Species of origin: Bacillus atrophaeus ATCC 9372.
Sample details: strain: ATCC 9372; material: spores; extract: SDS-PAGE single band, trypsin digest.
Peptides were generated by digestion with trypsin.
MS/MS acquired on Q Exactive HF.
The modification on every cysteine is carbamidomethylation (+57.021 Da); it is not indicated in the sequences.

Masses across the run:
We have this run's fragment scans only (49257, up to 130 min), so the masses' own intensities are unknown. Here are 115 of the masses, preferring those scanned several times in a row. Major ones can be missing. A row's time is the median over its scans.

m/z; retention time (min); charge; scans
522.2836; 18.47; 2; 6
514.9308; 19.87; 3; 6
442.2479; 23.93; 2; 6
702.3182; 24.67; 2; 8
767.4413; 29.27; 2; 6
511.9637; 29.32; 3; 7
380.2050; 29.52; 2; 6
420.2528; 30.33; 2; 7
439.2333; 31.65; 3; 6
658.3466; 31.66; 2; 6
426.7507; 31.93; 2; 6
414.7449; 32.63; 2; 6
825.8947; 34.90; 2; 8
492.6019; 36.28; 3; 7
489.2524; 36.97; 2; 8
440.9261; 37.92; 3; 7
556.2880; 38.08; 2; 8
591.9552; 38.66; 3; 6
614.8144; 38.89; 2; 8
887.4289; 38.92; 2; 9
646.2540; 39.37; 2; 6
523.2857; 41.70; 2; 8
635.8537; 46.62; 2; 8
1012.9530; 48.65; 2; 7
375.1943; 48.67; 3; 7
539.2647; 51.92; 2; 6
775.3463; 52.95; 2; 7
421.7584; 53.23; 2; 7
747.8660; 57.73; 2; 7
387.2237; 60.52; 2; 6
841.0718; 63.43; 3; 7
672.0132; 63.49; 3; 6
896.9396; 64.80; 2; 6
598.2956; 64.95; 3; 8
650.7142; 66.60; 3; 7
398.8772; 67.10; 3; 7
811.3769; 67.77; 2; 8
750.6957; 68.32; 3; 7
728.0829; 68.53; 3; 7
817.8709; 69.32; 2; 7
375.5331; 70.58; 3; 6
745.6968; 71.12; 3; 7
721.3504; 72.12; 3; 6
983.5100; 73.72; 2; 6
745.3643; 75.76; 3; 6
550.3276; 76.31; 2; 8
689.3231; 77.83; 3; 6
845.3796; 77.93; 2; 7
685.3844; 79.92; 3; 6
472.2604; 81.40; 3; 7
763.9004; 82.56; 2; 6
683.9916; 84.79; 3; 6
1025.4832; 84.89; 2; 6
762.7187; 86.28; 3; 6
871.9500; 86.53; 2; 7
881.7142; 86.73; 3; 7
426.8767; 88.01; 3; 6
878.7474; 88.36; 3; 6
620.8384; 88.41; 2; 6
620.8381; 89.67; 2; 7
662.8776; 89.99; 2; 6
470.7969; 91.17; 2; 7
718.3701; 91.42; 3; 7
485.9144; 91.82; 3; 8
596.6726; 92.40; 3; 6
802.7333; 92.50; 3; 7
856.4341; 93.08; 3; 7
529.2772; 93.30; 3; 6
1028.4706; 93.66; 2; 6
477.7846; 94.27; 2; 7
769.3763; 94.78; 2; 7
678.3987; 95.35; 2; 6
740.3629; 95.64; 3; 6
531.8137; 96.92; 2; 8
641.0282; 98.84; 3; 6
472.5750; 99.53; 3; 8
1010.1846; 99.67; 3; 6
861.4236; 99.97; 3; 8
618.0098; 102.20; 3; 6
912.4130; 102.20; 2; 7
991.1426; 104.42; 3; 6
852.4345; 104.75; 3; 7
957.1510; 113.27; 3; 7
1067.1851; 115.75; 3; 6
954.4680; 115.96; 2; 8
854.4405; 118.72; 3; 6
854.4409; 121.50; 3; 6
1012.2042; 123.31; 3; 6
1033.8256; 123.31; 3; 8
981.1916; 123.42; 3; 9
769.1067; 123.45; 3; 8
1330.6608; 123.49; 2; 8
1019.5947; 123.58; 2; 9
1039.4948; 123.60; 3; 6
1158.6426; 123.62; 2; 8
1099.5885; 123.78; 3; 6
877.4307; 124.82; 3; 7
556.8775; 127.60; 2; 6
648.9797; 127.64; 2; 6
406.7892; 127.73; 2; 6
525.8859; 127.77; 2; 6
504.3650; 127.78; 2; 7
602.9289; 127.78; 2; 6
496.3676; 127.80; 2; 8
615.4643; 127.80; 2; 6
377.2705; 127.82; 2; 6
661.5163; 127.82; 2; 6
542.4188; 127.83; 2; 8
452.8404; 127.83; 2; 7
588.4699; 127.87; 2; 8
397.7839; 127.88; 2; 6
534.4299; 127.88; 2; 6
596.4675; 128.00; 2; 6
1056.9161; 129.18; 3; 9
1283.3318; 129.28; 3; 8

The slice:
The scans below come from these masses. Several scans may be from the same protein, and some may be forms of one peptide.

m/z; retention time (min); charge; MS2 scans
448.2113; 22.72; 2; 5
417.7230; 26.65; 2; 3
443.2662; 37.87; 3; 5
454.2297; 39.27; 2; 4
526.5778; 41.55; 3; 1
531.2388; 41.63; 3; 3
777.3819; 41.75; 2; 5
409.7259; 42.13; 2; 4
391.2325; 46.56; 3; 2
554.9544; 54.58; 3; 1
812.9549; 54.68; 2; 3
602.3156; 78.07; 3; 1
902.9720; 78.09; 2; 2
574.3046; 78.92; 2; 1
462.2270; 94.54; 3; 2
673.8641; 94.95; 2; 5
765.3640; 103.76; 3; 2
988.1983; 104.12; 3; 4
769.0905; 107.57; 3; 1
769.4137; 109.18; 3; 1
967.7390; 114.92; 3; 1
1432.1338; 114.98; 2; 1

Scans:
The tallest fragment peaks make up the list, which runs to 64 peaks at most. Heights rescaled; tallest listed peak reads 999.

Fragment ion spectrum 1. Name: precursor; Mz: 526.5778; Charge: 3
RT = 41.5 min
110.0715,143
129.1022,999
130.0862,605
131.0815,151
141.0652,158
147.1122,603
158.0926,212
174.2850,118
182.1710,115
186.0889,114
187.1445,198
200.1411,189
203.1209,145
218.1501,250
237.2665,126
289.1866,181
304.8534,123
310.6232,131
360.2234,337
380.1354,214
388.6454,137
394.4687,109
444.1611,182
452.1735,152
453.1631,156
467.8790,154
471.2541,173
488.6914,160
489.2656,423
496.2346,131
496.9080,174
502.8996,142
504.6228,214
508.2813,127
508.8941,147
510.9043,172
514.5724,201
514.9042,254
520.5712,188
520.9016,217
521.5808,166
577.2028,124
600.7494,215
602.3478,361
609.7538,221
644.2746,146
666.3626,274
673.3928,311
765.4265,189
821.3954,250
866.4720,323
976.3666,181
First choice: ASQEHAEQAIEAAAK and an aluminium ion in place of three protons (+23.958 Da), position not fixed by the fragments
Confidence in the match: 0.90
Peak labels: 147.1122 -> y(1), 218.1501 -> y(2), 289.1866 -> y(3), 360.2234 -> y(4), 489.2656 -> y(5), 602.3478 -> y(6), 673.3928 -> y(7), 502.8996 -> y(14)^3+, 577.2028 -> b(5), 453.1631 -> b(8)^2+, 976.3666 -> b(9), 488.6914 -> b(9)^2+, 609.7538 -> b(11)^2+, 129.1022 -> y(1)-18, 130.0862 -> y(1)-17, 200.1411 -> y(2)-18, 471.2541 -> y(5)-18, 141.0652 -> b(2)-18, 380.1354 -> b(7)-18^2+, 444.1611 -> b(8)-18^2+, 600.7494 -> b(11)-18^2+, 131.0815 -> a(2), 520.5712 -> prec-18^3+, 520.9016 -> prec-17^3+, 110.0715 -> Imm-H

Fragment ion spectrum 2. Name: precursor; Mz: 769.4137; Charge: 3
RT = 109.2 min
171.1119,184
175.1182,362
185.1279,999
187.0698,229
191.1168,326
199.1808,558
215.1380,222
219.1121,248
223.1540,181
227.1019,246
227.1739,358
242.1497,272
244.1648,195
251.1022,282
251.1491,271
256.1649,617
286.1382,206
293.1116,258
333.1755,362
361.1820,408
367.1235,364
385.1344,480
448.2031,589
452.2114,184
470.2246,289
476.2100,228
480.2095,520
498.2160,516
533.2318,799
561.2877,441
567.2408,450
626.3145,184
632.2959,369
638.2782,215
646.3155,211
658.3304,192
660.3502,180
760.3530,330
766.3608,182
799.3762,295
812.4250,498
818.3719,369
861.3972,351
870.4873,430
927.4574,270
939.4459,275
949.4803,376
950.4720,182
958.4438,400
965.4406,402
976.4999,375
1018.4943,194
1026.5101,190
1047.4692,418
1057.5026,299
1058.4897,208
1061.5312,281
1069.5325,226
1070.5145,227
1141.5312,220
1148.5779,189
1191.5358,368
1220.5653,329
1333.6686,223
First choice: ALAVVNEYLGKDYPLVIN[Deamidated]GEK
Confidence in the match: 0.90
Peak labels: 333.1755 -> y(3), 448.2031 -> y(4), 561.2877 -> y(5), 660.3502 -> y(6), 870.4873 -> y(8), 1148.5779 -> y(10), 976.4999 -> y(17)^2+, 185.1279 -> b(2), 256.1649 -> b(3)

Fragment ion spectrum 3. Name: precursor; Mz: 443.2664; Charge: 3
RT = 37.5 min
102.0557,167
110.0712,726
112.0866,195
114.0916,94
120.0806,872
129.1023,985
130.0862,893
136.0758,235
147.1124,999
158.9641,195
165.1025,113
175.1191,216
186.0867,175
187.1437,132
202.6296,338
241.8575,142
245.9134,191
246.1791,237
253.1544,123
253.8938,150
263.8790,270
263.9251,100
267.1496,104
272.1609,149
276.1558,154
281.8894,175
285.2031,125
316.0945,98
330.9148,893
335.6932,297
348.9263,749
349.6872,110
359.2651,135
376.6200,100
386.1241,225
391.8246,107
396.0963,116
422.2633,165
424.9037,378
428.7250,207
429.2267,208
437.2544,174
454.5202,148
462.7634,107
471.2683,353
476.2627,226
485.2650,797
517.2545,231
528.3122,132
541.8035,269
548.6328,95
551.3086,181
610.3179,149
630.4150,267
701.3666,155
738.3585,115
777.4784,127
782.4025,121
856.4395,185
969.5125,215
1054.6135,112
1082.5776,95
First choice: RKHEFSALLVK
Confidence in the match: 0.99
Peak labels: 147.1124 -> y(1), 246.1791 -> y(2), 359.2651 -> y(3), 630.4150 -> y(6), 777.4784 -> y(7), 285.2031 -> b(2), 422.2633 -> b(3), 551.3086 -> b(4), 276.1558 -> b(4)^2+, 349.6872 -> b(5)^2+, 856.4395 -> b(7), 428.7250 -> b(7)^2+, 969.5125 -> b(8), 485.2650 -> b(8)^2+, 541.8035 -> b(9)^2+, 129.1023 -> y(1)-18, 130.0862 -> y(1)-17, 202.6296 -> b(3)-18^2+, 267.1496 -> b(4)-18^2+, 476.2627 -> b(8)-18^2+, 437.2544 -> prec-18^3+, 272.1609 -> int(SAL), 102.0557 -> Imm-E, 110.0712 -> Imm-H, 112.0866 -> Imm-R-17, 120.0806 -> Imm-F, 429.2267 -> b(7)^2+ isotope

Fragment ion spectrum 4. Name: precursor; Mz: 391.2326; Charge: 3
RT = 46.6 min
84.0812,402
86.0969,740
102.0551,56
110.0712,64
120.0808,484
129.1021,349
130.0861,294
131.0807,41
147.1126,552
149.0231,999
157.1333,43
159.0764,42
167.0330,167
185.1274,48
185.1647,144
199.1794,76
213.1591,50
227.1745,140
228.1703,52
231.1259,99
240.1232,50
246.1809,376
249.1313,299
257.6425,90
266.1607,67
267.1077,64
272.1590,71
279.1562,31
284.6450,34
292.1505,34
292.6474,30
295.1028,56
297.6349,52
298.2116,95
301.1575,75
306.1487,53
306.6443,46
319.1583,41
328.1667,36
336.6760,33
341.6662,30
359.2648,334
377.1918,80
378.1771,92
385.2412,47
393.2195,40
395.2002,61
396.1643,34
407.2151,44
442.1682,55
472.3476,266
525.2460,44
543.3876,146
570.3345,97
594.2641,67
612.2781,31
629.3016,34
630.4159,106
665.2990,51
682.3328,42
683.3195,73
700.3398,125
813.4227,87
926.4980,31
Relative to scan 3, the neutral mass is about 156.10 Da lighter. Shared peaks include that scan's y(1), y(2), y(3) and y(6). Moved by the same mass, divided by the ion's charge: that scan's b(3) to 266.1607 (b(2) here), b(4) to 395.2002 (b(3) here), b(7) to 700.3398 (b(6) here), b(8) to 813.4227 (b(7) here), b(8)^2+ to 407.2151 (b(7)^2+ here).
First choice: KHEFSALLVK
Confidence in the match: 0.99
Peak labels: 147.1126 -> y(1), 246.1809 -> y(2), 359.2648 -> y(3), 472.3476 -> y(4), 543.3876 -> y(5), 630.4159 -> y(6), 266.1607 -> b(2), 395.2002 -> b(3), 629.3016 -> b(5), 700.3398 -> b(6), 813.4227 -> b(7), 407.2151 -> b(7)^2+, 926.4980 -> b(8), 129.1021 -> y(1)-18, 130.0861 -> y(1)-17, 228.1703 -> y(2)-18, 249.1313 -> b(2)-17, 377.1918 -> b(3)-18, 378.1771 -> b(3)-17, 525.2460 -> b(4)-17, 612.2781 -> b(5)-17, 306.1487 -> b(5)-18^2+, 306.6443 -> b(5)-17^2+, 682.3328 -> b(6)-18, 683.3195 -> b(6)-17, 341.6662 -> b(6)-18^2+, 131.0807 -> int(SA-28), 157.1333 -> int(AL-28), 159.0764 -> int(SA), 185.1274 -> int(AL), 185.1647 -> int(LV-28), 199.1794 -> int(LL-28), 213.1591 -> int(LV), 227.1745 -> int(LL), 267.1077 -> int(HE), 272.1590 -> int(SAL), 298.2116 -> int(ALL), 385.2412 -> int(SALL), 84.0812 -> Imm-K-17, 86.0969 -> Imm-L/I, 102.0551 -> Imm-E, 110.0712 -> Imm-H, 120.0808 -> Imm-F

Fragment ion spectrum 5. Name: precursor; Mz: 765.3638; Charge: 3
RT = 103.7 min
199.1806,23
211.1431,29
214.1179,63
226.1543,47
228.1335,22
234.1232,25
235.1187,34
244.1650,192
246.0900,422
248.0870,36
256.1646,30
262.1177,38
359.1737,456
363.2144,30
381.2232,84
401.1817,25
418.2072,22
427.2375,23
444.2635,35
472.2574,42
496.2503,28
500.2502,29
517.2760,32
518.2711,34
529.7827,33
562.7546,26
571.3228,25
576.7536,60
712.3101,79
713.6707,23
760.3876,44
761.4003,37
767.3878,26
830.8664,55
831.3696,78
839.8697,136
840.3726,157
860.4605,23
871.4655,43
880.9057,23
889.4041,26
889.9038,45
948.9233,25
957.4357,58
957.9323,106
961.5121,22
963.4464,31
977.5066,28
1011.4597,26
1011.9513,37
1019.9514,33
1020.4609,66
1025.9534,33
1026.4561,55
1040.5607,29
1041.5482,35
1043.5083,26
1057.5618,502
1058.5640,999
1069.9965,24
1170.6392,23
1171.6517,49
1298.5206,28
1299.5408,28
First choice: GVVNFVPGSGAEVGDYLVDHPK and a calcium ion in place of two protons (+37.947 Da), position not fixed by the fragments
Confidence in the match: 0.40
Peak labels: 244.1650 -> y(2), 381.2232 -> y(3), 496.2503 -> y(4), 871.4655 -> y(7), 1043.5083 -> y(9), 839.8697 -> y(16)^2+, 889.4041 -> y(17)^2+, 1019.9514 -> y(19)^2+, 256.1646 -> b(3), 517.2760 -> b(5), 1025.9534 -> b(20)^2+, 226.1543 -> y(2)-18, 363.2144 -> y(3)-18, 830.8664 -> y(16)-18^2+, 500.2502 -> b(5)-17, 831.3696 -> y(16)-18^2+ isotope, 840.3726 -> y(16)^2+ isotope, 889.9038 -> y(17)^2+ isotope, 1020.4609 -> y(19)^2+ isotope, 1026.4561 -> b(20)^2+ isotope

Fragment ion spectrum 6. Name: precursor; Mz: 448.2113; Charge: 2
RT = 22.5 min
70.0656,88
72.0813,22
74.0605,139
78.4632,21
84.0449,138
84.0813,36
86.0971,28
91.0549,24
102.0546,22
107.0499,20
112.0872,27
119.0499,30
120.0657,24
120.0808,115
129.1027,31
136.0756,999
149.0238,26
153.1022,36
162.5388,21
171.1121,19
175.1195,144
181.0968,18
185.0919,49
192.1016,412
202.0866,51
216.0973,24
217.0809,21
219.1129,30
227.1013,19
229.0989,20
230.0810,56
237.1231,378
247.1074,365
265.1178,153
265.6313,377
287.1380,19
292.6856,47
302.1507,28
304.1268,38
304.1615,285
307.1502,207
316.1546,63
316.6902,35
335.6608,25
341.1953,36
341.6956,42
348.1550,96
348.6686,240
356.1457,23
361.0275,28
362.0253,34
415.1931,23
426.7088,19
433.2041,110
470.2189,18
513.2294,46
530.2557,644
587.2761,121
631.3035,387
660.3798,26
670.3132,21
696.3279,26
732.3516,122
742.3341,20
First choice: YTTPEER
Confidence in the match: 0.99
Peak labels: 175.1195 -> y(1), 304.1615 -> y(2), 433.2041 -> y(3), 530.2557 -> y(4), 265.6313 -> y(4)^2+, 631.3035 -> y(5), 316.1546 -> y(5)^2+, 732.3516 -> y(6), 265.1178 -> b(2), 287.1380 -> y(2)-17, 415.1931 -> y(3)-18, 513.2294 -> y(4)-17, 307.1502 -> y(5)-18^2+, 247.1074 -> b(2)-18, 348.1550 -> b(3)-18, 237.1231 -> a(2), 227.1013 -> int(PE), 356.1457 -> int(PEE), 70.0656 -> Imm-P, 74.0605 -> Imm-T, 84.0449 -> Imm-E-18, 102.0546 -> Imm-E, 112.0872 -> Imm-R-17, 136.0756 -> Imm-Y

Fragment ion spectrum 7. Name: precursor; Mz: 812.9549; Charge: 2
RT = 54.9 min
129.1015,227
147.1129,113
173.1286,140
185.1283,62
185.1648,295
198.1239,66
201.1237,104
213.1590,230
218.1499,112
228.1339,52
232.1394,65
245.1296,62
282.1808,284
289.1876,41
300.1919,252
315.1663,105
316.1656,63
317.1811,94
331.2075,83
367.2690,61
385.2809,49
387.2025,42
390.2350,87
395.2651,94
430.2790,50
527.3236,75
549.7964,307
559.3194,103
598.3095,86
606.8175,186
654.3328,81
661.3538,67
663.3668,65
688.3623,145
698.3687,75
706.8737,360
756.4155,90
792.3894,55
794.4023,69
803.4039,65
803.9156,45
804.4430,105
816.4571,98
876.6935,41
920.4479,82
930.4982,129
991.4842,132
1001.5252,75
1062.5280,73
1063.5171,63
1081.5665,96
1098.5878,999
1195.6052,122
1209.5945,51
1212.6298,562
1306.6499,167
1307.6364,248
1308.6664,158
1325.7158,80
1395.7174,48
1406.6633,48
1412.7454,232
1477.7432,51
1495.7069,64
First choice: IVSINPANKEEVVGR
Confidence in the match: 0.99
Peak labels: 232.1394 -> y(2), 331.2075 -> y(3), 430.2790 -> y(4), 559.3194 -> y(5), 688.3623 -> y(6), 816.4571 -> y(7), 930.4982 -> y(8), 1001.5252 -> y(9), 1098.5878 -> y(10), 549.7964 -> y(10)^2+, 1212.6298 -> y(11), 606.8175 -> y(11)^2+, 1325.7158 -> y(12), 663.3668 -> y(12)^2+, 1412.7454 -> y(13), 706.8737 -> y(13)^2+, 756.4155 -> y(14)^2+, 213.1590 -> b(2), 300.1919 -> b(3), 527.3236 -> b(5), 598.3095 -> b(11)^2+, 1081.5665 -> y(10)-17, 1195.6052 -> y(11)-17, 1395.7174 -> y(13)-17, 698.3687 -> y(13)-17^2+, 282.1808 -> b(3)-18, 395.2651 -> b(4)-18, 185.1648 -> a(2), 804.4430 -> prec-17^2+, 173.1286 -> int(SI-28), 201.1237 -> int(SI), 228.1339 -> int(IN), 315.1663 -> int(SIN)

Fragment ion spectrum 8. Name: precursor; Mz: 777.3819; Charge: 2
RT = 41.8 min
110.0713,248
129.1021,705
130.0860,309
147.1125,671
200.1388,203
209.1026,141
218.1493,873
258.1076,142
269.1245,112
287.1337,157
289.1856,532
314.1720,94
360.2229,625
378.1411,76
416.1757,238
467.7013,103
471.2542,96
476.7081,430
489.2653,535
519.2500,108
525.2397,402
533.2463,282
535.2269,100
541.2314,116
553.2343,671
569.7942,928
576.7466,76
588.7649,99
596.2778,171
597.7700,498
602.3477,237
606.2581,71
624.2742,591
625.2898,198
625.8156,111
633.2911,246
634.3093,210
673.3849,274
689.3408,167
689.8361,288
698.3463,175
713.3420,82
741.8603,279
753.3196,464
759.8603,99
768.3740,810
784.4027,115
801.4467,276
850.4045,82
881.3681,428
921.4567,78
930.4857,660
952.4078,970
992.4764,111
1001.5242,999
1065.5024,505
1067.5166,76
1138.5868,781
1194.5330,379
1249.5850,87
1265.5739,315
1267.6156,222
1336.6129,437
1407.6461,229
Against scan 1, the neutral mass is about 23.96 Da lighter. Recurring here: scan 1's y(1), y(2), y(3), y(4), y(5), y(6) and y(7). Shifted by that mass, divided by the ion's charge: that scan's b(5) to 553.2343, b(9) to 952.4078, b(9)^2+ to 476.7081, b(11)^2+ to 597.7700.
First choice: ASQEHAEQAIEAAAK
Confidence in the match: 0.99
Peak labels: 147.1125 -> y(1), 218.1493 -> y(2), 289.1856 -> y(3), 360.2229 -> y(4), 489.2653 -> y(5), 602.3477 -> y(6), 673.3849 -> y(7), 801.4467 -> y(8), 930.4857 -> y(9), 1001.5242 -> y(10), 1138.5868 -> y(11), 569.7942 -> y(11)^2+, 1267.6156 -> y(12), 634.3093 -> y(12)^2+, 698.3463 -> y(13)^2+, 741.8603 -> y(14)^2+, 287.1337 -> b(3), 416.1757 -> b(4), 553.2343 -> b(5), 624.2742 -> b(6), 753.3196 -> b(7), 881.3681 -> b(8), 952.4078 -> b(9), 476.7081 -> b(9)^2+, 1065.5024 -> b(10), 533.2463 -> b(10)^2+, 1194.5330 -> b(11), 597.7700 -> b(11)^2+, 1265.5739 -> b(12), 633.2911 -> b(12)^2+, 1336.6129 -> b(13), 1407.6461 -> b(14), 129.1021 -> y(1)-18, 130.0860 -> y(1)-17, 200.1388 -> y(2)-18, 471.2542 -> y(5)-18, 689.3408 -> y(13)-18^2+, 689.8361 -> y(13)-17^2+, 269.1245 -> b(3)-18, 535.2269 -> b(5)-18, 606.2581 -> b(6)-18, 467.7013 -> b(9)-18^2+, 588.7649 -> b(11)-18^2+, 525.2397 -> a(5), 596.2778 -> a(6), 768.3740 -> prec-18^2+, 209.1026 -> int(HA), 258.1076 -> int(QE), 314.1720 -> int(AIE), 110.0713 -> Imm-H

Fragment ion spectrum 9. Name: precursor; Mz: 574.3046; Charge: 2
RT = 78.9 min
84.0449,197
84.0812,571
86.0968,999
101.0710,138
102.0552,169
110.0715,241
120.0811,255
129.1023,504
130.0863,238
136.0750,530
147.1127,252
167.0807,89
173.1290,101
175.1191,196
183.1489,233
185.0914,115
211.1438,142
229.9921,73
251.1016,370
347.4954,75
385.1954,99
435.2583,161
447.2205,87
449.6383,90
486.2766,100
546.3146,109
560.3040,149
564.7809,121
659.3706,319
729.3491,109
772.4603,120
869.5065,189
First choice: DYPLVINGEK
Confidence in the match: 0.99
Peak labels: 147.1127 -> y(1), 447.2205 -> y(4), 560.3040 -> y(5), 659.3706 -> y(6), 772.4603 -> y(7), 869.5065 -> y(8), 435.2583 -> y(8)^2+, 129.1023 -> y(1)-18, 130.0863 -> y(1)-17, 251.1016 -> a(2), 183.1489 -> int(PL-28), 211.1438 -> int(PL), 84.0449 -> Imm-E-18, 84.0812 -> Imm-K-17, 86.0968 -> Imm-L/I, 102.0552 -> Imm-E, 136.0750 -> Imm-Y

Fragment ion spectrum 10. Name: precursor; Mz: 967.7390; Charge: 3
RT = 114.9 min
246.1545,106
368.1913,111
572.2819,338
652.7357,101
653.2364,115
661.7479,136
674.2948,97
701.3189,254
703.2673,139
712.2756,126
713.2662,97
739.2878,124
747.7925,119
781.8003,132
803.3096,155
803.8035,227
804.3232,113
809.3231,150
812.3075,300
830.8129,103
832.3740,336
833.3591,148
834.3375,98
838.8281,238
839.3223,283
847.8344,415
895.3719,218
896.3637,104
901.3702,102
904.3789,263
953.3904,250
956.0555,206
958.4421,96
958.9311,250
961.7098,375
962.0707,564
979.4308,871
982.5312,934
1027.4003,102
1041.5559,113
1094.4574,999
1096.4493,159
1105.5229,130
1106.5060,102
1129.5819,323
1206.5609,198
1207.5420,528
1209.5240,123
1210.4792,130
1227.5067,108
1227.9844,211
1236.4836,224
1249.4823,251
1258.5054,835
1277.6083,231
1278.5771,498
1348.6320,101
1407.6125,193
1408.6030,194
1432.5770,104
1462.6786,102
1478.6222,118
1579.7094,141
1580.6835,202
First choice: EAGKPWNEADADTAEAIDFMEYYAR with a calcium ion in place of two protons (+37.947 Da) (unlocalised)
Confidence in the match: 0.90
Peak labels: 246.1545 -> y(2), 572.2819 -> y(4), 701.3189 -> y(5), 832.3740 -> y(6), 979.4308 -> y(7), 1094.4574 -> y(8), 1207.5420 -> y(9), 1278.5771 -> y(10), 1407.6125 -> y(11), 1579.7094 -> y(13), 1258.5054 -> y(21)^2+, 661.7479 -> b(12)^2+, 712.2756 -> b(13)^2+, 747.7925 -> b(14)^2+, 812.3075 -> b(15)^2+, 847.8344 -> b(16)^2+, 904.3789 -> b(17)^2+, 1249.4823 -> y(21)-18^2+, 368.1913 -> b(4)-18, 652.7357 -> b(12)-18^2+, 653.2364 -> b(12)-17^2+, 703.2673 -> b(13)-18^2+, 739.2878 -> b(14)-17^2+, 803.3096 -> b(15)-18^2+, 803.8035 -> b(15)-17^2+, 838.8281 -> b(16)-18^2+, 839.3223 -> b(16)-17^2+, 895.3719 -> b(17)-18^2+, 953.3904 -> b(18)-17^2+, 962.0707 -> prec-17^3+

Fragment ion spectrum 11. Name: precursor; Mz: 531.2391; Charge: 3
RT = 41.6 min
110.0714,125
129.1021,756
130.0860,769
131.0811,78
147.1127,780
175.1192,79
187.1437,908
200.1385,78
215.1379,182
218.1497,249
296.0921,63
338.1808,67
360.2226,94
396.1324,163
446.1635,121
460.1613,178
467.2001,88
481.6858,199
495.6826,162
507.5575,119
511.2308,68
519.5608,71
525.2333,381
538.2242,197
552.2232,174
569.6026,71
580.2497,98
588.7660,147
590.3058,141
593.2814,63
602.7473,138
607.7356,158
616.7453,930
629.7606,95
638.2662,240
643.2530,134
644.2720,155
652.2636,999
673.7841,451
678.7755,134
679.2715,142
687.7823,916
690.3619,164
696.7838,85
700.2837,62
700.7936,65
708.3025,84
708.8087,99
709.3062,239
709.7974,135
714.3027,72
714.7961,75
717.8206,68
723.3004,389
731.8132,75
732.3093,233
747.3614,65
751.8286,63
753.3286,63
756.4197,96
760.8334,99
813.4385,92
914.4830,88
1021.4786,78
Against scan 8, the neutral mass is about 37.95 Da heavier. The peaks in common include that scan's y(1), y(2) and y(4). Shifted by that mass, divided by the ion's charge: that scan's b(9)^2+ to 495.6826, b(10)^2+ to 552.2232, b(11)^2+ to 616.7453, b(12)^2+ to 652.2636, y(14)^2+ to 760.8334.
First choice: ASQEHAEQAIEAAAK, carrying a calcium ion in place of two protons (+37.947 Da) at an undetermined site
Confidence in the match: 0.90
Peak labels: 147.1127 -> y(1), 218.1497 -> y(2), 360.2226 -> y(4), 760.8334 -> y(14)^2+, 507.5575 -> y(14)^3+, 296.0921 -> b(5)^2+, 396.1324 -> b(7)^2+, 460.1613 -> b(8)^2+, 495.6826 -> b(9)^2+, 552.2232 -> b(10)^2+, 616.7453 -> b(11)^2+, 652.2636 -> b(12)^2+, 687.7823 -> b(13)^2+, 723.3004 -> b(14)^2+, 129.1021 -> y(1)-18, 130.0860 -> y(1)-17, 200.1385 -> y(2)-18, 708.8087 -> y(13)-17^2+, 751.8286 -> y(14)-18^2+, 607.7356 -> b(11)-18^2+, 643.2530 -> b(12)-18^2+, 678.7755 -> b(13)-18^2+, 679.2715 -> b(13)-17^2+, 714.3027 -> b(14)-18^2+, 131.0811 -> a(2), 525.2333 -> prec-18^3+, 110.0714 -> Imm-H

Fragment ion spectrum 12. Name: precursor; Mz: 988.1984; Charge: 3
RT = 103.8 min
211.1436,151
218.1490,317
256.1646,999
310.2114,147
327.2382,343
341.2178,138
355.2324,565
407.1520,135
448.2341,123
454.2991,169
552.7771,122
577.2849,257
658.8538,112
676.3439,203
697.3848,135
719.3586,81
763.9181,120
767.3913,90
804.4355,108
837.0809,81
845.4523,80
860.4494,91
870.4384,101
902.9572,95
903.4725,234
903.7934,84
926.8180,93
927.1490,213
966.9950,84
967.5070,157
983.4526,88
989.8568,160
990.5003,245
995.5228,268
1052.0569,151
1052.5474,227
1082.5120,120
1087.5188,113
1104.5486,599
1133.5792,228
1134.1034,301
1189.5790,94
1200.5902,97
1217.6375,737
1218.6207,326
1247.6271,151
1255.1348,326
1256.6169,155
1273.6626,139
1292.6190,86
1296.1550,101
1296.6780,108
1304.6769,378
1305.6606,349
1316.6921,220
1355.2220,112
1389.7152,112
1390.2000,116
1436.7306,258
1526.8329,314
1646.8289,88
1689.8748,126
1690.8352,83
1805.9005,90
Compared with scan 2, the neutral mass is about 656.35 Da heavier. Shared peaks include scan 2's b(3). Shifted by that mass, divided by the ion's charge: that scan's y(4) to 1104.5486 (y(10) here), y(5) to 1217.6375 (y(11) here), y(6) to 1316.6921 (y(12) here), y(8) to 1526.8329 (y(14) here), y(17)^2+ to 1304.6769 (y(23)^2+ here).
First choice: ALAVVNEYLGKDYPLVINGEKVETEAK
Confidence in the match: 0.99
Peak labels: 218.1490 -> y(2), 448.2341 -> y(4), 577.2849 -> y(5), 676.3439 -> y(6), 804.4355 -> y(7), 990.5003 -> y(9), 1104.5486 -> y(10), 552.7771 -> y(10)^2+, 1217.6375 -> y(11), 1316.6921 -> y(12), 658.8538 -> y(12)^2+, 1526.8329 -> y(14), 763.9181 -> y(14)^2+, 1689.8748 -> y(15), 845.4523 -> y(15)^2+, 902.9572 -> y(16)^2+, 966.9950 -> y(17)^2+, 995.5228 -> y(18)^2+, 1052.0569 -> y(19)^2+, 1133.5792 -> y(20)^2+, 1255.1348 -> y(22)^2+, 1304.6769 -> y(23)^2+, 1389.7152 -> y(25)^2+, 926.8180 -> y(25)^3+, 256.1646 -> b(3), 355.2324 -> b(4), 454.2991 -> b(5), 697.3848 -> b(7), 860.4494 -> b(8), 1273.6626 -> b(12), 1436.7306 -> b(13), 767.3913 -> b(14)^2+, 1087.5188 -> y(10)-17, 1200.5902 -> y(11)-17, 1189.5790 -> y(21)-17^2+, 1296.1550 -> y(23)-17^2+, 327.2382 -> a(4), 211.1436 -> int(PL), 310.2114 -> int(PLV), 407.1520 -> int(NEY), 927.1490 -> y(25)^3+ isotope

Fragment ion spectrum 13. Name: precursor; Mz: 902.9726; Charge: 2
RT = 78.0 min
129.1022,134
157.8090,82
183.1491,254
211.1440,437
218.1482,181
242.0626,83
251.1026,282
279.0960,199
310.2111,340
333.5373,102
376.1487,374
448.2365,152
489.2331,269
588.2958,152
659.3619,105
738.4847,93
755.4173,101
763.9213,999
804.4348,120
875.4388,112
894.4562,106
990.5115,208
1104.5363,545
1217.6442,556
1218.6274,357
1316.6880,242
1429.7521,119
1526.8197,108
Relative to scan 9, the neutral mass is about 657.34 Da heavier. Shifted by that mass: scan 9's y(1) to 804.4348 (y(7) here), y(4) to 1104.5363 (y(10) here), y(5) to 1217.6442 (y(11) here), y(6) to 1316.6880 (y(12) here), y(8) to 1526.8197 (y(14) here).
First choice: DYPLVINGEKVETEAK
Confidence in the match: 0.99
Peak labels: 218.1482 -> y(2), 448.2365 -> y(4), 804.4348 -> y(7), 990.5115 -> y(9), 1104.5363 -> y(10), 1217.6442 -> y(11), 1316.6880 -> y(12), 1429.7521 -> y(13), 1526.8197 -> y(14), 763.9213 -> y(14)^2+, 279.0960 -> b(2), 376.1487 -> b(3), 489.2331 -> b(4), 588.2958 -> b(5), 129.1022 -> y(1)-18, 755.4173 -> y(14)-17^2+, 251.1026 -> a(2), 894.4562 -> prec-17^2+, 183.1491 -> int(PL-28), 211.1440 -> int(PL), 310.2111 -> int(PLV)

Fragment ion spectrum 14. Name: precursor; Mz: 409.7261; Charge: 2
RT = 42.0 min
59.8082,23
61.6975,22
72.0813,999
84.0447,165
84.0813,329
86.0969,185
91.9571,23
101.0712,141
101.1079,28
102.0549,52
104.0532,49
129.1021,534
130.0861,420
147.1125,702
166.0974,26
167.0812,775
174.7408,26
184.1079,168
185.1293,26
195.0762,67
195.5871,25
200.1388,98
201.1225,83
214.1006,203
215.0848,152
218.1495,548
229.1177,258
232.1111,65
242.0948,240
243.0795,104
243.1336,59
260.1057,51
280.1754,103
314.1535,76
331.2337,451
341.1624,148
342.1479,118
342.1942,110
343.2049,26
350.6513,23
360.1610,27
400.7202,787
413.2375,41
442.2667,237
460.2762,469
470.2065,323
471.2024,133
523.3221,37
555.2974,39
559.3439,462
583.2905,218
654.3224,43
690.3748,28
First choice: QMVELAK
Confidence in the match: 0.99
Peak labels: 147.1125 -> y(1), 218.1495 -> y(2), 331.2337 -> y(3), 460.2762 -> y(4), 559.3439 -> y(5), 280.1754 -> y(5)^2+, 260.1057 -> b(2), 129.1021 -> y(1)-18, 130.0861 -> y(1)-17, 200.1388 -> y(2)-18, 201.1225 -> y(2)-17, 442.2667 -> y(4)-18, 242.0948 -> b(2)-18, 243.0795 -> b(2)-17, 341.1624 -> b(3)-18, 342.1479 -> b(3)-17, 470.2065 -> b(4)-18, 583.2905 -> b(5)-18, 654.3224 -> b(6)-18, 101.0712 -> a(1), 232.1111 -> a(2), 400.7202 -> prec-18^2+, 185.1293 -> int(LA), 229.1177 -> int(VE), 243.1336 -> int(EL), 360.1610 -> int(MVE), 413.2375 -> int(VELA), 72.0813 -> Imm-V, 84.0447 -> Imm-E-18, 84.0813 -> Imm-K-17, 86.0969 -> Imm-L/I, 101.1079 -> Imm-K, 102.0549 -> Imm-E, 104.0532 -> Imm-M

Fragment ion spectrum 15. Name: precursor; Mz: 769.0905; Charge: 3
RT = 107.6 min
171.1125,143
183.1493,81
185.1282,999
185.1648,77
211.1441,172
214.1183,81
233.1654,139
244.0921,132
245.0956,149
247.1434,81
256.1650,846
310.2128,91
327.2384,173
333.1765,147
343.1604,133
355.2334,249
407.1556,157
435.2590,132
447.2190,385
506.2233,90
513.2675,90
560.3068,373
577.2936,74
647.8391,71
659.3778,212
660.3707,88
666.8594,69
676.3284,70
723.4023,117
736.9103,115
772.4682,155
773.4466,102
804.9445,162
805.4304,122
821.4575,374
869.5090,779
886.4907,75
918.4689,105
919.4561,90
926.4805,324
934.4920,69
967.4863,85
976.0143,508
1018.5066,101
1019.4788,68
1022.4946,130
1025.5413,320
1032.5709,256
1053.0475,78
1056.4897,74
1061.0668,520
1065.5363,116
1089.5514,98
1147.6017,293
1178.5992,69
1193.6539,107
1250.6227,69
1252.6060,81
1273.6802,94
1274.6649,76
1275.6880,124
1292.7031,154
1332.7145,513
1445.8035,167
Against scan 2, the neutral mass is about 0.97 Da lighter. Recurring here: scan 2's b(2), b(3) and y(3). Shifted by that mass, divided by the ion's charge: that scan's y(5) to 560.3068, y(6) to 659.3778, y(8) to 869.5090, y(10) to 1147.6017, y(17)^2+ to 976.0143.
First choice: ALAVVNEYLGKDYPLVINGEK
Confidence in the match: 0.90
Peak labels: 333.1765 -> y(3), 447.2190 -> y(4), 560.3068 -> y(5), 659.3778 -> y(6), 869.5090 -> y(8), 435.2590 -> y(8)^2+, 1032.5709 -> y(9), 1147.6017 -> y(10), 1275.6880 -> y(11), 1332.7145 -> y(12), 666.8594 -> y(12)^2+, 1445.8035 -> y(13), 723.4023 -> y(13)^2+, 804.9445 -> y(14)^2+, 926.4805 -> y(16)^2+, 976.0143 -> y(17)^2+, 1025.5413 -> y(18)^2+, 1061.0668 -> y(19)^2+, 185.1282 -> b(2), 256.1650 -> b(3), 355.2334 -> b(4), 1273.6802 -> b(12), 967.4863 -> y(17)-17^2+, 327.2384 -> a(4), 171.1125 -> int(AV), 183.1493 -> int(PL-28), 211.1441 -> int(PL), 214.1183 -> int(VN), 244.0921 -> int(NE), 310.2128 -> int(PLV), 343.1604 -> int(VNE), 407.1556 -> int(NEY), 506.2233 -> int(VNEY)

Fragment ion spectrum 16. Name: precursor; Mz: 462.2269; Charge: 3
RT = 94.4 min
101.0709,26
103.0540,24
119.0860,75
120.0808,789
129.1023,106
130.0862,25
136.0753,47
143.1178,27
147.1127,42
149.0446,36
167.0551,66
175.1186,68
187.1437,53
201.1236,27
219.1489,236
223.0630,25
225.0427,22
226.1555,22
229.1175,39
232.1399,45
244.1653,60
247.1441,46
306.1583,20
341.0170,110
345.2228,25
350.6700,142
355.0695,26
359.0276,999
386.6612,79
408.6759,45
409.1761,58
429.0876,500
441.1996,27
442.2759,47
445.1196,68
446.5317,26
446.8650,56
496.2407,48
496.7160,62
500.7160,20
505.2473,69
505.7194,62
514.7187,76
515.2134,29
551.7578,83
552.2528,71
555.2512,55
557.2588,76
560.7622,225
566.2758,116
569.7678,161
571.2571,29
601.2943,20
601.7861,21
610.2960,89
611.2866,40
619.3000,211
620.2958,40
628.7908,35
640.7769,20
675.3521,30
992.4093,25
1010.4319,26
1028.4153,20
First choice: FVEVLEESGLPK with a calcium ion in place of two protons (+37.947 Da) (unlocalised)
Confidence in the match: 0.90
Peak labels: 147.1127 -> y(1), 244.1653 -> y(2), 505.2473 -> y(9)^2+, 569.7678 -> y(10)^2+, 619.3000 -> y(11)^2+, 247.1441 -> b(2), 1028.4153 -> b(9), 129.1023 -> y(1)-18, 130.0862 -> y(1)-17, 226.1555 -> y(2)-18, 496.2407 -> y(9)-18^2+, 560.7622 -> y(10)-18^2+, 610.2960 -> y(11)-18^2+, 219.1489 -> a(2), 120.0808 -> Imm-F

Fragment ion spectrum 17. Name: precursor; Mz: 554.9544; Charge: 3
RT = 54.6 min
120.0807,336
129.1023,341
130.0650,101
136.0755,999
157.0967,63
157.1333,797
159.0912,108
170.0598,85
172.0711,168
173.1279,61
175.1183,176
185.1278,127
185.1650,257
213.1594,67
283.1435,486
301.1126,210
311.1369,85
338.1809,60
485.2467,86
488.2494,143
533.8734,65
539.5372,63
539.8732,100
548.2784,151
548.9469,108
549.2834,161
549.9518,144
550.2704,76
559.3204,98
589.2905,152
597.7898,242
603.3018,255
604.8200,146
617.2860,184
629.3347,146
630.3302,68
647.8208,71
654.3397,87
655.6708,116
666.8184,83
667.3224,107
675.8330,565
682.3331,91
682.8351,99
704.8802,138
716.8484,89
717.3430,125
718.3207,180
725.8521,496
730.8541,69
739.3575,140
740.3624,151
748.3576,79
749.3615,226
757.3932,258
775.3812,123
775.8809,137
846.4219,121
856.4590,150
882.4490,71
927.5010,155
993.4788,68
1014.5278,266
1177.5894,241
Compared with scan 7, the neutral mass is about 37.95 Da heavier. The peaks in common include that scan's b(2) and y(5). Shifted by that mass, divided by the ion's charge: that scan's b(11)^2+ to 617.2860, y(12)^2+ to 682.3331, y(13)^2+ to 725.8521, y(14)^2+ to 775.3812.
First choice: IVSINPANKEEVVGR with a calcium ion in place of two protons (+37.947 Da); the site is not settled
Confidence in the match: 0.90
Peak labels: 175.1183 -> y(1), 559.3204 -> y(5), 682.3331 -> y(12)^2+, 725.8521 -> y(13)^2+, 775.3812 -> y(14)^2+, 213.1594 -> b(2), 617.2860 -> b(11)^2+, 666.8184 -> b(12)^2+, 716.8484 -> y(13)-18^2+, 717.3430 -> y(13)-17^2+, 185.1650 -> a(2), 548.9469 -> prec-18^3+, 549.2834 -> prec-17^3+, 667.3224 -> b(12)^2+ isotope, 682.8351 -> y(12)^2+ isotope, 775.8809 -> y(14)^2+ isotope

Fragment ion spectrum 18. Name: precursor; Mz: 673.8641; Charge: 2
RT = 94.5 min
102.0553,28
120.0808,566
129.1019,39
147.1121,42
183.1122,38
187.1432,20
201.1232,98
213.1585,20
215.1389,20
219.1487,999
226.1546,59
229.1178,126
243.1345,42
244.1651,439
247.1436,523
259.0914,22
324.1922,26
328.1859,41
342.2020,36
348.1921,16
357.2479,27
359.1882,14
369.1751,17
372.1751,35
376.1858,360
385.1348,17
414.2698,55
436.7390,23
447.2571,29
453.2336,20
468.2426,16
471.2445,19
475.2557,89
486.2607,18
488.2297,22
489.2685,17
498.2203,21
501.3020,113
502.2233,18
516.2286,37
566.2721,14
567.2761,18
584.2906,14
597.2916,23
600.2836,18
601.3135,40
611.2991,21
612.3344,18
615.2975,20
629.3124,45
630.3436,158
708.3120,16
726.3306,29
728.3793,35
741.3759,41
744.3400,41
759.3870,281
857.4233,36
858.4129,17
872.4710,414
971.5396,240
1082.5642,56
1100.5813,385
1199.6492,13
Against scan 16, the neutral mass is about 37.95 Da lighter. Recurring here: scan 16's b(2), y(1) and y(2).
First choice: FVEVLEESGLPK
Confidence in the match: 0.99
Peak labels: 147.1121 -> y(1), 244.1651 -> y(2), 357.2479 -> y(3), 414.2698 -> y(4), 501.3020 -> y(5), 630.3436 -> y(6), 759.3870 -> y(7), 872.4710 -> y(8), 436.7390 -> y(8)^2+, 971.5396 -> y(9), 1100.5813 -> y(10), 1199.6492 -> y(11), 247.1436 -> b(2), 376.1858 -> b(3), 475.2557 -> b(4), 129.1019 -> y(1)-18, 226.1546 -> y(2)-18, 612.3344 -> y(6)-18, 741.3759 -> y(7)-18, 1082.5642 -> y(10)-18, 219.1487 -> a(2), 348.1921 -> a(3), 447.2571 -> a(4), 201.1232 -> int(VE-28), 213.1585 -> int(VL), 215.1389 -> int(LE-28), 229.1178 -> int(VE), 243.1345 -> int(LE), 259.0914 -> int(EE), 324.1922 -> int(EVL-18), 328.1859 -> int(VEV), 342.2020 -> int(EVL), 372.1751 -> int(LEE), 471.2445 -> int(EVLE), 102.0553 -> Imm-E, 120.0808 -> Imm-F

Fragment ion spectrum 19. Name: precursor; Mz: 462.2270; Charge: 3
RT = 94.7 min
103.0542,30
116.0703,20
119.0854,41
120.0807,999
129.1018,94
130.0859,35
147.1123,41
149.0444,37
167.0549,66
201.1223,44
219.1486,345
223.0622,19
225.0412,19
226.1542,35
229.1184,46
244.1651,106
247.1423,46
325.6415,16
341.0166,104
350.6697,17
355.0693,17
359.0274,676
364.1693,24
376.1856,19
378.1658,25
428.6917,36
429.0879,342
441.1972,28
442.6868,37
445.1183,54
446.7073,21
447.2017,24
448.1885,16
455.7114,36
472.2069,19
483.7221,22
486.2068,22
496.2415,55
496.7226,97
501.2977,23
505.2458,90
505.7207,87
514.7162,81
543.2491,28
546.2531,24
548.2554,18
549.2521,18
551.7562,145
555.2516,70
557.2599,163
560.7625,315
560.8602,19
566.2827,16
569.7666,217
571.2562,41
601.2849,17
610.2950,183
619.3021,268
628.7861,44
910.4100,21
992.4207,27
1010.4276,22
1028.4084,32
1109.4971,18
The same precursor as scan 16 and at about the same time. A modification may sit on another residue here, which would move the fragments between the two sites. Shared peaks include scan 16's b(2), y(1), y(2), y(9)^2+, y(10)^2+ and y(11)^2+.
First choice: FVEVLEESGLPK and a calcium ion in place of two protons (+37.947 Da), position not fixed by the fragments
Confidence in the match: 0.90
Peak labels: 147.1123 -> y(1), 244.1651 -> y(2), 501.2977 -> y(5), 910.4100 -> y(8), 455.7114 -> y(8)^2+, 505.2458 -> y(9)^2+, 569.7666 -> y(10)^2+, 619.3021 -> y(11)^2+, 247.1423 -> b(2), 376.1856 -> b(3), 129.1018 -> y(1)-18, 130.0859 -> y(1)-17, 226.1542 -> y(2)-18, 325.6415 -> y(6)-18^2+, 446.7073 -> y(8)-18^2+, 447.2017 -> y(8)-17^2+, 496.2415 -> y(9)-18^2+, 560.7625 -> y(10)-18^2+, 610.2950 -> y(11)-18^2+, 219.1486 -> a(2), 201.1223 -> int(VE-28), 229.1184 -> int(VE), 120.0807 -> Imm-F

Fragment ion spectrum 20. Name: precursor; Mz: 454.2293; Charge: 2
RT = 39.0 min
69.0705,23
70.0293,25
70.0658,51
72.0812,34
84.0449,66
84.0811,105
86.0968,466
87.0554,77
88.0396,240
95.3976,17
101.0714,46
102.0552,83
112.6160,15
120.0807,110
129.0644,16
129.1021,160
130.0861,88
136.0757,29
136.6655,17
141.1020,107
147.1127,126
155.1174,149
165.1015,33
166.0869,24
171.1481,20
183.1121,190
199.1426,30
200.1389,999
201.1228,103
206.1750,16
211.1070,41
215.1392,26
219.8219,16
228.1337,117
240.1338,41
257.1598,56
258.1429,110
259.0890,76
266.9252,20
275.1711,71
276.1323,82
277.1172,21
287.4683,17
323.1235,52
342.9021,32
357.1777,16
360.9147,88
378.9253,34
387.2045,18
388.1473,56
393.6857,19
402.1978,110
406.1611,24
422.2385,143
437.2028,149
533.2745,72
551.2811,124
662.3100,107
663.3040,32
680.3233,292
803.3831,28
First choice: NIEEFQK
Confidence in the match: 0.99
Peak labels: 147.1127 -> y(1), 275.1711 -> y(2), 422.2385 -> y(3), 551.2811 -> y(4), 680.3233 -> y(5), 228.1337 -> b(2), 357.1777 -> b(3), 129.1021 -> y(1)-18, 130.0861 -> y(1)-17, 257.1598 -> y(2)-18, 258.1429 -> y(2)-17, 533.2745 -> y(4)-18, 662.3100 -> y(5)-18, 211.1070 -> b(2)-17, 87.0554 -> a(1), 200.1389 -> a(2), 276.1323 -> int(FQ), 277.1172 -> int(EF), 388.1473 -> int(EEF-18), 406.1611 -> int(EEF), 84.0449 -> Imm-E-18, 84.0811 -> Imm-K-17, 86.0968 -> Imm-L/I, 101.0714 -> Imm-Q, 102.0552 -> Imm-E, 120.0807 -> Imm-F

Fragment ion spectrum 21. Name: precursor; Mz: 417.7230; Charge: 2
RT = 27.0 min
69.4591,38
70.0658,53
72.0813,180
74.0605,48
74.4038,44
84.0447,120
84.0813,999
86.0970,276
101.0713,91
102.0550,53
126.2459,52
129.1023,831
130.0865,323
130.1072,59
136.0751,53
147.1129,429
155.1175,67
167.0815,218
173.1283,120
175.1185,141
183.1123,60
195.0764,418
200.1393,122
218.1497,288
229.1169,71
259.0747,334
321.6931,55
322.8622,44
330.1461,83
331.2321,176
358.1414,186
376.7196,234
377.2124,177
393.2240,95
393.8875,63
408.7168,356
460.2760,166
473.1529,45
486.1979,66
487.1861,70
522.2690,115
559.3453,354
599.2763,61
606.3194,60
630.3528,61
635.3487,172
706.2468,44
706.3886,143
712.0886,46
Compared with scan 14, this peptide measures about 15.99 Da heavier. Shared peaks include that scan's y(1), y(2), y(3), y(4) and y(5).
First choice: QM[Oxidation]VELAK
Confidence in the match: 0.99
Peak labels: 147.1129 -> y(1), 218.1497 -> y(2), 331.2321 -> y(3), 460.2760 -> y(4), 559.3453 -> y(5), 129.1023 -> y(1)-18, 130.0865 -> y(1)-17, 200.1393 -> y(2)-18, 259.0747 -> b(2)-17, 358.1414 -> b(3)-17, 486.1979 -> b(4)-18, 487.1861 -> b(4)-17, 101.0713 -> a(1), 408.7168 -> prec-18^2+, 229.1169 -> int(VE), 72.0813 -> Imm-V, 84.0447 -> Imm-E-18, 84.0813 -> Imm-K-17, 86.0970 -> Imm-L/I, 102.0550 -> Imm-E, 130.1072 -> y(1)-18 isotope

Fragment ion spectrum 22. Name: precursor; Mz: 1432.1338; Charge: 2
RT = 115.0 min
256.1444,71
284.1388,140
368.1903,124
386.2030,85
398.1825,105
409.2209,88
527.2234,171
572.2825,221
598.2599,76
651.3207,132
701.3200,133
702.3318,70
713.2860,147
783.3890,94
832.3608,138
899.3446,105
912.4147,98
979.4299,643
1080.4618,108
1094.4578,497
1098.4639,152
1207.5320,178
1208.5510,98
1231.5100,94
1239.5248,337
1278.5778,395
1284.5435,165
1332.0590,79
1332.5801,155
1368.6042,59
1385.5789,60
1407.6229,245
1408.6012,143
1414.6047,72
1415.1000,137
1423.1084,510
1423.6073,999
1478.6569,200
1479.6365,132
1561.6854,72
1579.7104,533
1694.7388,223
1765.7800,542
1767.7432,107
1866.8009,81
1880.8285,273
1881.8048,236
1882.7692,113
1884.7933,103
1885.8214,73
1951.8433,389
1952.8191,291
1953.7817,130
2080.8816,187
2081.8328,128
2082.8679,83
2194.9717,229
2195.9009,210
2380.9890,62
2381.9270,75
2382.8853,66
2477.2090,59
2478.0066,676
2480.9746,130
Compared with scan 10, this peptide measures about 37.94 Da lighter. The peaks in common include that scan's y(5), y(6), y(7), y(8), y(9), y(10), y(11) and y(13). Moved by the same mass, divided by the ion's charge: that scan's y(21)^2+ to 1239.5248.
First choice: EAGKPWNEADADTAEAIDFMEYYAR
Confidence in the match: 0.99
Peak labels: 409.2209 -> y(3), 572.2825 -> y(4), 701.3200 -> y(5), 832.3608 -> y(6), 979.4299 -> y(7), 1094.4578 -> y(8), 1207.5320 -> y(9), 1278.5778 -> y(10), 1407.6229 -> y(11), 1478.6569 -> y(12), 1579.7104 -> y(13), 1694.7388 -> y(14), 1765.7800 -> y(15), 1880.8285 -> y(16), 1951.8433 -> y(17), 2080.8816 -> y(18), 2380.9890 -> y(20), 2478.0066 -> y(21), 1239.5248 -> y(21)^2+, 386.2030 -> b(4), 783.3890 -> b(7), 912.4147 -> b(8), 1098.4639 -> b(10), 1284.5435 -> b(12), 1385.5789 -> b(13), 1884.7933 -> b(18), 1561.6854 -> y(13)-18, 368.1903 -> b(4)-18, 651.3207 -> b(6)-18, 1080.4618 -> b(10)-18, 1866.8009 -> b(18)-18, 1423.1084 -> prec-18^2+, 1423.6073 -> prec-17^2+, 256.1444 -> int(PW-28), 284.1388 -> int(PW), 398.1825 -> int(PWN), 527.2234 -> int(PWNE), 598.2599 -> int(PWNEA), 713.2860 -> int(PWNEAD)

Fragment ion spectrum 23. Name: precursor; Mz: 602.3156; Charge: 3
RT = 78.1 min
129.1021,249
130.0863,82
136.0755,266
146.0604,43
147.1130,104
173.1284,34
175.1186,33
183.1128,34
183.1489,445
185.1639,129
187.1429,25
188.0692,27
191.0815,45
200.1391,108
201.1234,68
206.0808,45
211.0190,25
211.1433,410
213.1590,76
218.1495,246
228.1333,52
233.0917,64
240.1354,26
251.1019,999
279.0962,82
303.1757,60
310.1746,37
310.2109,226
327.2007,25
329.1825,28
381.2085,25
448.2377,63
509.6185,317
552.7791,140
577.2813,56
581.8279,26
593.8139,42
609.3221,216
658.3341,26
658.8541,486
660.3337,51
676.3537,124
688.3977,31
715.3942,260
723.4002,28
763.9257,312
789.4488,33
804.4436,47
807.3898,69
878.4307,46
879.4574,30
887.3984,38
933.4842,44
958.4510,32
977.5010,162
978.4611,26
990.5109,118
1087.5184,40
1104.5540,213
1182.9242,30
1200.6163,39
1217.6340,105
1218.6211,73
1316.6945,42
The same neutral mass as scan 13, at another charge and at about the same time. The peaks in common include that scan's y(2), y(4), y(7), y(9), y(10), y(11), y(12) and y(14)^2+.
First choice: DYPLVINGEKVETEAK
Confidence in the match: 0.99
Peak labels: 147.1130 -> y(1), 218.1495 -> y(2), 448.2377 -> y(4), 577.2813 -> y(5), 676.3537 -> y(6), 804.4436 -> y(7), 933.4842 -> y(8), 990.5109 -> y(9), 1104.5540 -> y(10), 552.7791 -> y(10)^2+, 1217.6340 -> y(11), 609.3221 -> y(11)^2+, 1316.6945 -> y(12), 658.8541 -> y(12)^2+, 715.3942 -> y(13)^2+, 763.9257 -> y(14)^2+, 509.6185 -> y(14)^3+, 279.0962 -> b(2), 129.1021 -> y(1)-18, 130.0863 -> y(1)-17, 200.1391 -> y(2)-18, 201.1234 -> y(2)-17, 329.1825 -> y(3)-18, 658.3341 -> y(6)-18, 1087.5184 -> y(10)-17, 1200.6163 -> y(11)-17, 251.1019 -> a(2), 183.1489 -> int(PL-28), 185.1639 -> int(LV-28), 211.1433 -> int(PL), 213.1590 -> int(LV), 310.2109 -> int(PLV), 136.0755 -> Imm-Y
Probably mixed in: QVVAFEIDQR, 2+, precursor 602.82. Ions: 175.1186 -> y(1), 228.1333 -> b(2), 303.1757 -> y(2), 327.2007 -> b(3), 660.3337 -> y(5), 878.4307 -> y(7), 977.5010 -> y(8)

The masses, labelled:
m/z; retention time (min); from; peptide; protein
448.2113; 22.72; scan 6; YTTPEER; rocA
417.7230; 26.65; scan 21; QM[Oxidation]VELAK; rocA
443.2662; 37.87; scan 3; RKHEFSALLVK; rocA
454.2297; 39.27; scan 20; NIEEFQK; rocA
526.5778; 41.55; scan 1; ASQEHAEQAIEAAAK, carrying an aluminium ion in place of three protons (+23.958 Da) at an undetermined site; rocA
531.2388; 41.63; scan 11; ASQEHAEQAIEAAAK with a calcium ion in place of two protons (+37.947 Da); the site is not settled; rocA
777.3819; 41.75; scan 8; ASQEHAEQAIEAAAK; rocA
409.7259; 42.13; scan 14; QMVELAK; rocA
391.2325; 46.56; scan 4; KHEFSALLVK; rocA
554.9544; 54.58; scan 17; IVSINPANKEEVVGR, carrying a calcium ion in place of two protons (+37.947 Da) at an undetermined site; rocA
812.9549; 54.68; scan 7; IVSINPANKEEVVGR; rocA
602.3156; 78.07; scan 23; DYPLVINGEKVETEAK; rocA
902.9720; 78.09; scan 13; DYPLVINGEKVETEAK; rocA
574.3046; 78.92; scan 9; DYPLVINGEK; rocA
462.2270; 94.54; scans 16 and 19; FVEVLEESGLPK and a calcium ion in place of two protons (+37.947 Da), position not fixed by the fragments; rocA
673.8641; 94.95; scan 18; FVEVLEESGLPK; rocA
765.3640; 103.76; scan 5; GVVNFVPGSGAEVGDYLVDHPK and a calcium ion in place of two protons (+37.947 Da), position not fixed by the fragments (only a guess); rocA, if the peptide is right
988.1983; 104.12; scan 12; ALAVVNEYLGKDYPLVINGEKVETEAK; rocA
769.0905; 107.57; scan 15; ALAVVNEYLGKDYPLVINGEK; rocA
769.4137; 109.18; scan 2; ALAVVNEYLGKDYPLVIN[Deamidated]GEK; rocA
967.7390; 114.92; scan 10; EAGKPWNEADADTAEAIDFMEYYAR + a calcium ion in place of two protons (+37.947 Da) (site open); rocA
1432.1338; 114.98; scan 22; EAGKPWNEADADTAEAIDFMEYYAR; rocA

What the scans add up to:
- Scans 1, 2, 3, 4, 6, 7, 8, 9, 10, 11, 12, 13, 14, 15, 16, 17, 18, 19, 20, 21, 22 and 23: 13 peptides of 1-pyrroline-5-carboxylate dehydrogenase (rocA, A0ABM5M4L2). These scans cover residues 18-66, 70-84, 91-97, 111-153 and 217-228 of its 515 residues. Scan 5 may belong here too.